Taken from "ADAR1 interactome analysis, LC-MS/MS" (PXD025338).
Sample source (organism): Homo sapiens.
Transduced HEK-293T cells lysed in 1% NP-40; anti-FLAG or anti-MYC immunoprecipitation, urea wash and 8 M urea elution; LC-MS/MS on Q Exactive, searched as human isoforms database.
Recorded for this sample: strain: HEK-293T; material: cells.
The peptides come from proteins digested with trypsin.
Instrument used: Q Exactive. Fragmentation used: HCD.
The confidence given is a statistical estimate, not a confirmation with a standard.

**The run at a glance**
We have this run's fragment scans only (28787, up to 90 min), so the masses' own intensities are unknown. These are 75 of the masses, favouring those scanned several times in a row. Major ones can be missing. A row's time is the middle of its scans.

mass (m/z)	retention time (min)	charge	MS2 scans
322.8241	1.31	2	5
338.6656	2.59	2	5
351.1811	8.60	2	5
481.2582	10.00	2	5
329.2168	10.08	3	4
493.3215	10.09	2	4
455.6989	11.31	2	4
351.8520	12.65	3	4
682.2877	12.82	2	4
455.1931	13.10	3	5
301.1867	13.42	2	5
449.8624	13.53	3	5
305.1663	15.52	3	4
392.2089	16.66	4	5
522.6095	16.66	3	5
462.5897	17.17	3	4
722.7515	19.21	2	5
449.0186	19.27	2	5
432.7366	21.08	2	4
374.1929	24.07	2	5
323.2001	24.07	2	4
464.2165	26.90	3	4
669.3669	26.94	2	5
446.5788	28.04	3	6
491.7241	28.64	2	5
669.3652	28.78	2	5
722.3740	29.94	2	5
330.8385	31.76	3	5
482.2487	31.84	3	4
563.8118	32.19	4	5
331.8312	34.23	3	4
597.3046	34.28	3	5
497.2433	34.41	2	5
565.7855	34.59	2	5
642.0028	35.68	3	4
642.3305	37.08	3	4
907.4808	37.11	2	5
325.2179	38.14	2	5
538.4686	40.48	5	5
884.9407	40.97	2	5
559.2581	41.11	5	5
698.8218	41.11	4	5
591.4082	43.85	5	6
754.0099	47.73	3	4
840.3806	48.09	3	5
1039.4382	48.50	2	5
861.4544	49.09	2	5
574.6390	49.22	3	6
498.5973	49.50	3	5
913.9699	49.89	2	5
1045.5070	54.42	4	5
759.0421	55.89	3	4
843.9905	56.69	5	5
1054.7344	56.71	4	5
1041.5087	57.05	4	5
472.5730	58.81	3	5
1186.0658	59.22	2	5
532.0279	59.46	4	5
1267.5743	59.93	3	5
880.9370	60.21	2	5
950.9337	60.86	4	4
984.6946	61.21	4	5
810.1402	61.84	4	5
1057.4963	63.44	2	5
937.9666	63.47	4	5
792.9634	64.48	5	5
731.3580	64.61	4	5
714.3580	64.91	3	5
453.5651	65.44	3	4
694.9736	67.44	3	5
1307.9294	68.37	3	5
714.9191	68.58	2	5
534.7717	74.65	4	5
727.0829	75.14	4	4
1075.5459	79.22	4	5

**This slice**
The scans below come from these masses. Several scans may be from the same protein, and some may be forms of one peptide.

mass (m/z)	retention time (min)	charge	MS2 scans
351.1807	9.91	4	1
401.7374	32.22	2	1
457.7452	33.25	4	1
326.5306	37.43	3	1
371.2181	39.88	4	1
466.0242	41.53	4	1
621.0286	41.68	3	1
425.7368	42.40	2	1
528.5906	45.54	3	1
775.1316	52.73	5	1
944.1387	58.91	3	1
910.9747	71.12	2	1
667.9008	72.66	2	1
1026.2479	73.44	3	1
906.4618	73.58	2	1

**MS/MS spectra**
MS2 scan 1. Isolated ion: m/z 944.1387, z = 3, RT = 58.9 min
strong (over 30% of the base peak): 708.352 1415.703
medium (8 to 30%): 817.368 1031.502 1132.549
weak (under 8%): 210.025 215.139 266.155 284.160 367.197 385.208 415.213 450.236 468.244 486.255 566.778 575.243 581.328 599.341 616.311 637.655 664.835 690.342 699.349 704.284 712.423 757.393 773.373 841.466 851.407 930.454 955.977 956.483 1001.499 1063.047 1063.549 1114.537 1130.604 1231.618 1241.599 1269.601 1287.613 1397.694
Ranked matches: not identified

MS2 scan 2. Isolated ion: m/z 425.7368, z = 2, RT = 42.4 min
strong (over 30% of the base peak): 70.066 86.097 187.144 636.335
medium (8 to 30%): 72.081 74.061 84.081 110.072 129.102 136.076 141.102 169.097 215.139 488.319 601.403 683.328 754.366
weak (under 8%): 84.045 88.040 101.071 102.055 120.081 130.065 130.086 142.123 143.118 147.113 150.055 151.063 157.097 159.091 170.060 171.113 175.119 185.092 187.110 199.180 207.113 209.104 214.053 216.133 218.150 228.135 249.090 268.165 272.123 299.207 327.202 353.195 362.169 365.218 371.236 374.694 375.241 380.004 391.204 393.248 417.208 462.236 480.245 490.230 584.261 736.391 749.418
Ranked matches:
1. TIGVDFAK (prob. 0.99)
Identified fragments:
72.081,Imm-V
74.061,a1
84.081,Imm-K-NH3
86.097,Imm-L/I
88.040,Imm-D
120.081,Imm-F
129.102,y1-H2O
130.086,y1-NH3
143.118,internal-IG-CO
147.113,y1
157.097,internal-GV
171.113,internal-IG
187.144,a2
215.139,b2
218.150,y2
272.123,internal-GVD
362.169,internal-VDF
365.218,y3
462.236,y4-H2O
480.245,y4
636.335,y6
749.418,y7

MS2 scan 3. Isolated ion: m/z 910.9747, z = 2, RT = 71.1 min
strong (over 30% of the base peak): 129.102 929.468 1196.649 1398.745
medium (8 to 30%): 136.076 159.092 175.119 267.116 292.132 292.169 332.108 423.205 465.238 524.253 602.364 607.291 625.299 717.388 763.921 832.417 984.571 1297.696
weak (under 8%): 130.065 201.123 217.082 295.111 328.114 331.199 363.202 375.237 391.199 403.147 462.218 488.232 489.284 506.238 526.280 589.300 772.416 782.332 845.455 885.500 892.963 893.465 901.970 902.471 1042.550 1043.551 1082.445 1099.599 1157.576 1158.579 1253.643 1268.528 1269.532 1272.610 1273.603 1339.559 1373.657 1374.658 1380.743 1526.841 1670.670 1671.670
Ranked matches:
1. MYKTTPDVIFVFGFR (prob. 0.99)
Identified fragments:
136.076,Imm-Y
175.119,y1
267.116,a2
292.169,internal-YK
295.111,b2
331.199,internal-KTT
423.205,b3
506.238,b4-H2O
524.253,b4
526.280,y4
607.291,b5-H2O
625.299,b5
763.921,y13^2+
772.416,y6
845.455,y14^2+
885.500,y7
901.970,p-H2O^2+
902.471,p-NH3^2+
984.571,y8
1099.599,y9
1196.649,y10
1297.696,y11
1380.743,y12-H2O
1398.745,y12
1526.841,y13

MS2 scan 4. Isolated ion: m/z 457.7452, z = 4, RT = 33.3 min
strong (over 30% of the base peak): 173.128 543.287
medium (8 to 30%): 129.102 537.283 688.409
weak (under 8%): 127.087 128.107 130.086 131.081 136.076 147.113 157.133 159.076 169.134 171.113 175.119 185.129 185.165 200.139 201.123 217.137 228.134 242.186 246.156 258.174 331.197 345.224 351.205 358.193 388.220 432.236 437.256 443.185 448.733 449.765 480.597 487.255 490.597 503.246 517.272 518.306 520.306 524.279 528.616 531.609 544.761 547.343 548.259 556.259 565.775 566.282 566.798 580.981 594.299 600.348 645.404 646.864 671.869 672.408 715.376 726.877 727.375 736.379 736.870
Ranked matches:
1. SIGTC(+57.02)NRPLGAGEALRR (prob. 0.98)
Identified fragments:
131.081,internal-GT-CO
157.133,internal-AL-CO
159.076,internal-GT
171.113,internal-IG
173.128,a2
175.119,y1
185.129,internal-AL
201.123,b2
258.174,y4^2+
351.205,y6^2+
437.256,y12^3+
490.597,y13^3+
520.306,y10^2+
524.279,y14^3+
543.287,y15^3+
580.981,y16^3+
646.864,y12-NH3^2+
726.877,y13-NH3^2+
727.375,y13-NH3^2+ M+1

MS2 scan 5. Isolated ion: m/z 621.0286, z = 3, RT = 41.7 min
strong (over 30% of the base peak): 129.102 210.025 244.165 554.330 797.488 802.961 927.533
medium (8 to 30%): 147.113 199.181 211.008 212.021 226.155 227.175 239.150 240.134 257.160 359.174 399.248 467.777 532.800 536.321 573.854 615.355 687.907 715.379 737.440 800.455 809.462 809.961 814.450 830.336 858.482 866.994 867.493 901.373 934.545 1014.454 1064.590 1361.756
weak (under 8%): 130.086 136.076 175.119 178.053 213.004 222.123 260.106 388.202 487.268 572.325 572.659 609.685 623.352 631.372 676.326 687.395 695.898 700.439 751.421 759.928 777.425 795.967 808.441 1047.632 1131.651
Ranked matches:
1. KQMVIDVLHPGKATVPK (prob. 0.99)
Identified fragments:
129.102,y1-H2O
130.086,y1-NH3
147.113,y1
226.155,y2-H2O
239.150,b2-H2O
240.134,b2-NH3
244.165,y2
257.160,b2
260.106,internal-QM
359.174,internal-QMV
388.202,b3
399.248,y8^2+
467.777,y9^2+
487.268,b4
532.800,b9^2+
554.330,internal-PGKATV
572.325,b10-H2O^2+
573.854,y11^2+
615.355,p-NH3^3+
631.372,y12^2+
687.907,y13^2+
700.439,y7
715.379,b6
737.440,y14^2+
751.421,b14-NH3^2+
759.928,b14^2+
797.488,y8
800.455,b15-H2O^2+
802.961,y15^2+
809.462,b15^2+
809.961,b15^2+ M+1
814.450,b7
858.482,y16-NH3^2+
866.994,y16^2+
867.493,y16^2+ M+1
927.533,b8
934.545,y9
1047.632,y10
1064.590,b9

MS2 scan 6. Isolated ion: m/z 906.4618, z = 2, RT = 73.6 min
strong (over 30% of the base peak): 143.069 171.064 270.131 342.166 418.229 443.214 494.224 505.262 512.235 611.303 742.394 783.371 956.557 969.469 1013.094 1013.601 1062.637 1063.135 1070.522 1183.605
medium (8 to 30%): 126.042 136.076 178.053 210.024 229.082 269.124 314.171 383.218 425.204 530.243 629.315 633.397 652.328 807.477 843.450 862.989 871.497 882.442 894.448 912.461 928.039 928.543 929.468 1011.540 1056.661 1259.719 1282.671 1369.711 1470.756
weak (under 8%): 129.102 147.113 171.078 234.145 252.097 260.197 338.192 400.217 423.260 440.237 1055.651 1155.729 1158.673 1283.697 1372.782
Ranked matches:
1. (+42.01)-ADLTSVLTSVMFSPSSK (prob. 0.99)
Identified fragments:
129.102,y1-H2O
147.113,y1
229.082,b2
234.145,y2
314.171,a3
342.166,b3
400.217,y4-H2O
418.229,y4
425.204,b4-H2O
443.214,b4
505.262,y5
512.235,b5-H2O
530.243,b5
611.303,b6-H2O
629.315,b6
652.328,y6
742.394,b7
783.371,y7
843.450,b8
882.442,y8
912.461,b9-H2O
969.469,y9
1011.540,b10-H2O
1070.522,y10
1183.605,y11
1282.671,y12
1369.711,y13
1470.756,y14

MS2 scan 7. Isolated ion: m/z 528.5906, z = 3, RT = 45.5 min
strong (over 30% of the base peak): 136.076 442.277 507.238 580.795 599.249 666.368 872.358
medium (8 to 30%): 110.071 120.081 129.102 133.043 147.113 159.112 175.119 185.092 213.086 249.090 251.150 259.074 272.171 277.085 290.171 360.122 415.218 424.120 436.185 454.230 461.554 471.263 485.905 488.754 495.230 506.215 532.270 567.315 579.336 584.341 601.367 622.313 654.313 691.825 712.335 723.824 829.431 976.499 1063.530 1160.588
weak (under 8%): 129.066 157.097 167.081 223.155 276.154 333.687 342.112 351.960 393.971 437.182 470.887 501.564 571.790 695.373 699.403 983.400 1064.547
Ranked matches:
1. KLDNLQC(+57.02)LYC(+57.02)EK (prob. 0.99)
Identified fragments:
129.102,y1-H2O
133.043,Imm-C(cam)
136.076,Imm-Y
147.113,y1
276.154,y2
436.185,y3
437.182,internal-C(+57.02)LY
454.230,b4-NH3
471.263,b4
567.315,b5-NH3
584.341,b5
599.249,y4
695.373,b6-NH3
712.335,y5
872.358,y6
983.400,y7-NH3

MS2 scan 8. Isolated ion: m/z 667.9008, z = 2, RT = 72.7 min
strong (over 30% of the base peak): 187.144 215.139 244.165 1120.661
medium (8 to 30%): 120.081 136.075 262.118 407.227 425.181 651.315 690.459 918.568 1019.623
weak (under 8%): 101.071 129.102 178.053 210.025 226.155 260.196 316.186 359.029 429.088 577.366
Ranked matches:
1. TLTTDILFGLLK (prob. 0.99)
Identified fragments:
120.081,Imm-F
129.102,y1-H2O
187.144,a2
215.139,b2
260.196,y2
316.186,b3
577.366,y5
690.459,y6
918.568,y8
1019.623,y9
1120.661,y10

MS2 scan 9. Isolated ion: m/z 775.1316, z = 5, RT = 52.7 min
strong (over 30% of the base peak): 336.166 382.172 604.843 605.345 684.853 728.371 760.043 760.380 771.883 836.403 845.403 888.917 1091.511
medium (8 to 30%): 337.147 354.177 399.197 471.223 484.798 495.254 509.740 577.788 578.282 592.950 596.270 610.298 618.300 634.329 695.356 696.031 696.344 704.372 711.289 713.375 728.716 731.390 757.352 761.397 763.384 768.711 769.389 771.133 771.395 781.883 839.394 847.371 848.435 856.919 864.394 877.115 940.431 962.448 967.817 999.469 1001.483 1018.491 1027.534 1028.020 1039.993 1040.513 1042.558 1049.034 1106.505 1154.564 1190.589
Ranked matches: unidentified

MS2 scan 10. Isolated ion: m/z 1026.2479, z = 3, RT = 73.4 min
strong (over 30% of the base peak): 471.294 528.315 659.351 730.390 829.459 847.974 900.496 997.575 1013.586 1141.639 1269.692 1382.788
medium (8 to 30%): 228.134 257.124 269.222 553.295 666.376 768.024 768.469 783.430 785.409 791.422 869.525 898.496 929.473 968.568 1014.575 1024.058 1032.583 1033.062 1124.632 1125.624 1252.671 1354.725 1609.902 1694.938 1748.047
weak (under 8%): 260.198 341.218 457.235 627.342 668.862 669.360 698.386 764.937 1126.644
Ranked matches:
1. LNDSNKILVQQTLNILQQLAVAMGPNIK (prob. 0.99)
Identified fragments:
228.134,b2
257.124,internal-QQ
260.198,y2
341.218,internal-LVQ
471.294,y4
528.315,y5
627.342,b11^2+
659.351,y6
668.862,b12-H2O^2+
669.360,b12-NH3^2+
730.390,y7
785.409,b7
791.422,b14^2+
829.459,y8
847.974,b15^2+
898.496,b8
900.496,y9
997.575,b9
1013.586,y10
1024.058,b18-NH3^2+
1032.583,b18^2+
1124.632,b20^2+
1125.624,b10
1141.639,y11
1252.671,y12-NH3
1269.692,y12
1354.725,b12
1382.788,y13
1609.902,y15
1694.938,b15

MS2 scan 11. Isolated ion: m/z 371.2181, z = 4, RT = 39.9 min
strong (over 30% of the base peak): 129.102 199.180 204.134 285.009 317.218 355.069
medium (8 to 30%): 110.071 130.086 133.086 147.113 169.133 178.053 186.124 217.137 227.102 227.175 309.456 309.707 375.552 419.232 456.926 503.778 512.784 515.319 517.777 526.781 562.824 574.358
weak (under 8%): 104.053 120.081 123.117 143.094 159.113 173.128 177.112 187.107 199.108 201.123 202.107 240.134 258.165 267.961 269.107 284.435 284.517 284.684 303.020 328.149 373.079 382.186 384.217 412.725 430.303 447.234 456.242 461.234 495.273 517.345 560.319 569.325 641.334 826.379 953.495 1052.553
Ranked matches:
1. LLMHGKEVGSIIGK (prob. 0.99)
Identified fragments:
104.053,Imm-M
110.071,Imm-H
129.102,y1-H2O
130.086,y1-NH3
147.113,y1
159.113,y3^2+
173.128,internal-SI-CO
186.124,y2-H2O
187.107,y2-NH3
199.180,a2
201.123,internal-SI
204.134,y2
227.175,b2
269.107,internal-MH
317.218,y3
375.552,y11^3+
419.232,y12^3+
430.303,y4
456.926,y13^3+
495.273,b4
517.777,b10-H2O^2+
526.781,b10^2+
562.824,y11^2+
574.358,y6
1052.553,b10

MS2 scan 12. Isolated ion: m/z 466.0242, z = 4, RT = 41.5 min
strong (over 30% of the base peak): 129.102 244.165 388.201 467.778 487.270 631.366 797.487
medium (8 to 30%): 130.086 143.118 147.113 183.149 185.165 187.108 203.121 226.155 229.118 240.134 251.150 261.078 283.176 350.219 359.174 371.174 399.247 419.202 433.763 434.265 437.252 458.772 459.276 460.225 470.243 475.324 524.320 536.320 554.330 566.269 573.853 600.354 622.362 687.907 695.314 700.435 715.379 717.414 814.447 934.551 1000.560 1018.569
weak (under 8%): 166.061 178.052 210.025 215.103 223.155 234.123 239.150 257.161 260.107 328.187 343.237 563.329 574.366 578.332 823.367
Same neutral mass as scan 5, at another charge and at about the same time. The peaks in common include that scan's y7, y8, y8^2+, y9, y9^2+, y11^2+, y12^2+ and y13^2+.
Ranked matches:
1. KQMVIDVLHPGKATVPK (prob. 0.99)
Identified fragments:
129.102,y1-H2O
130.086,y1-NH3
147.113,y1
187.108,internal-DV-CO
215.103,internal-DV
223.155,internal-LH-CO
226.155,y2-H2O
229.118,internal-ID
239.150,b2-H2O
240.134,b2-NH3
244.165,y2
251.150,internal-LH
257.161,b2
260.107,internal-QM
283.176,internal-PGK
328.187,internal-VID
343.237,y3
350.219,internal-VLH
359.174,internal-QMV
371.174,b3-NH3
388.201,b3
399.247,y8^2+
458.772,y9-H2O^2+
459.276,a4
467.778,y9^2+
470.243,b4-NH3
487.270,b4
524.320,y10^2+
554.330,internal-PGKATV
573.853,y11^2+
578.332,y16^3+
600.354,b5
622.362,y12-H2O^2+
631.366,y12^2+
687.907,y13^2+
700.435,y7
715.379,b6
797.487,y8
814.447,b7
934.551,y9

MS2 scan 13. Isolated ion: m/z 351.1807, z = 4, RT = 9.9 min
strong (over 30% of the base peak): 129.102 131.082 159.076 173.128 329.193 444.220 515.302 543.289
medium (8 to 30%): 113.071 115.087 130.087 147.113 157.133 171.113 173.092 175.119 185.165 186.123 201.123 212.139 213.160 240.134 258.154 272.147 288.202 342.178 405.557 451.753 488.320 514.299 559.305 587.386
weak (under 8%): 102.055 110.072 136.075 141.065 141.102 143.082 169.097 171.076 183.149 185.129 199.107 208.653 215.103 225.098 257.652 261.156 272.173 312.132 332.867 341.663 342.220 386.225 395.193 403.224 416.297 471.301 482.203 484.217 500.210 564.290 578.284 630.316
Ranked matches:
1. AANENPHHDIRK (prob. 0.99)
Identified fragments:
102.055,Imm-E
110.072,Imm-H
115.087,a2
129.102,y1-H2O
130.087,y1-NH3
143.082,b2
147.113,y1
208.653,y3^2+
257.652,y4-NH3^2+
403.224,y6^2+
416.297,y3
444.220,y11^3+
451.753,y7^2+
482.203,b5-H2O
500.210,b5
514.299,y4-NH3
564.290,y9-H2O^2+
630.316,y10^2+

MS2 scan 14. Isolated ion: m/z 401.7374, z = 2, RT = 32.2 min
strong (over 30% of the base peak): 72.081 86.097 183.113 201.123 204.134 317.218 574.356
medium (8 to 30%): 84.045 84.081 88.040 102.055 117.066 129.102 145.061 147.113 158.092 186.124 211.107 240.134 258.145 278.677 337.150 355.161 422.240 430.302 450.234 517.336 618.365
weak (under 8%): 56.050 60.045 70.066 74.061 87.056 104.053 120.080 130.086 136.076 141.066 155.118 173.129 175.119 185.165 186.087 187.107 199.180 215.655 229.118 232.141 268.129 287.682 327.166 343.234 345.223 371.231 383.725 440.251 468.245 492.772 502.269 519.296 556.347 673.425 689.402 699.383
Relative to scan 11, the neutral mass is about 679.38 Da lighter. The peaks in common include scan 11's y1, y2, y3, y4 and y6.
Ranked matches:
1. EVGSIIGK (prob. 0.99)
Identified fragments:
60.045,Imm-S
72.081,Imm-V
84.045,Imm-E-H2O
84.081,Imm-K-NH3
86.097,Imm-L/I
102.055,a1
117.066,internal-GS-CO
129.102,y1-H2O
130.086,y1-NH3
145.061,internal-GS
147.113,y1
186.124,y2-H2O
187.107,y2-NH3
201.123,a2
204.134,y2
211.107,b2-H2O
215.655,y4^2+
229.118,b2
258.145,a3
268.129,b3-H2O
278.677,y6-H2O^2+
287.682,y6^2+
317.218,y3
355.161,b4-H2O
371.231,internal-GSII
430.302,y4
468.245,b5-H2O
517.336,y5
556.347,y6-H2O
574.356,y6
673.425,y7

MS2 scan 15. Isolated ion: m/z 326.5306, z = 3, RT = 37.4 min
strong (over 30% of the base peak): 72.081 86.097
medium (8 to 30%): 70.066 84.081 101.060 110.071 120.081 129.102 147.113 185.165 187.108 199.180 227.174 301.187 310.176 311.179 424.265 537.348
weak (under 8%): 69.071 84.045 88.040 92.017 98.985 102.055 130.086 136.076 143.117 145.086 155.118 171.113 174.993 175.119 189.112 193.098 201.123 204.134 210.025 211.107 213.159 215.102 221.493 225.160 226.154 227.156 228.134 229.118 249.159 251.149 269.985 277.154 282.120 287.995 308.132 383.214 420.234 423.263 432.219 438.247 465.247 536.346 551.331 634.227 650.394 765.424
Ranked matches:
1. VIDVLHPGK (prob. 0.99)
Identified fragments:
70.066,Imm-P
72.081,Imm-V
84.081,Imm-K-NH3
86.097,Imm-L/I
88.040,Imm-D
110.071,Imm-H
129.102,y1-H2O
130.086,y1-NH3
147.113,y1
185.165,a2
187.108,y2-NH3
201.123,internal-ID-CO
204.134,y2
213.159,b2
215.102,internal-DV
229.118,internal-ID
251.149,internal-LH
301.187,y3
310.176,b3-H2O
383.214,y7^2+
420.234,y4-H2O
438.247,y4
465.247,internal-DVLH
551.331,y5
650.394,y6
765.424,y7

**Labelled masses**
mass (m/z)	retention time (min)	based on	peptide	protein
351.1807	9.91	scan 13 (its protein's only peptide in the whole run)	AANENPHHDIRK	ZCCHC7 (rests on one peptide)
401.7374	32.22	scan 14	EVGSIIGK	PCBP1 (or a close relative)
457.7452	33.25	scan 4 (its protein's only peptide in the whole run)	SIGTC(+57.02)NRPLGAGEALRR	STRBP (rests on one peptide)
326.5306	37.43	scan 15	VIDVLHPGK	RPS24
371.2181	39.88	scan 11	LLMHGKEVGSIIGK	PCBP1 (or a close relative)
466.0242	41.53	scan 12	KQMVIDVLHPGKATVPK	RPS24
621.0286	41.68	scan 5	KQMVIDVLHPGKATVPK	RPS24
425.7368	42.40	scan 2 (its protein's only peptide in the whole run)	TIGVDFAK	RBM5 (rests on one peptide)
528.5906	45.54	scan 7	KLDNLQC(+57.02)LYC(+57.02)EK	ZNF277
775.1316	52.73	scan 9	not assigned	-
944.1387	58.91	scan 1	not assigned	-
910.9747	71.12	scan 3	MYKTTPDVIFVFGFR	RPS24
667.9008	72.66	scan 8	TLTTDILFGLLK	DHX40
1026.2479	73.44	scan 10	LNDSNKILVQQTLNILQQLAVAMGPNIK	CKAP5
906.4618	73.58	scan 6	(+42.01)-ADLTSVLTSVMFSPSSK	MSI2

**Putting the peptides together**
- Scans 3, 5, 12 and 15: 3 peptides of Small ribosomal subunit protein eS24 (RPS24, P62847). These scans cover residues 21-37 and 47-61 of its 133 residues.
- Scans 11 and 14: 2 peptides of Poly(rC)-binding protein 1 (PCBP1, Q15365). These scans cover residues 18-31 of its 356 residues. Each could also come from a close relative.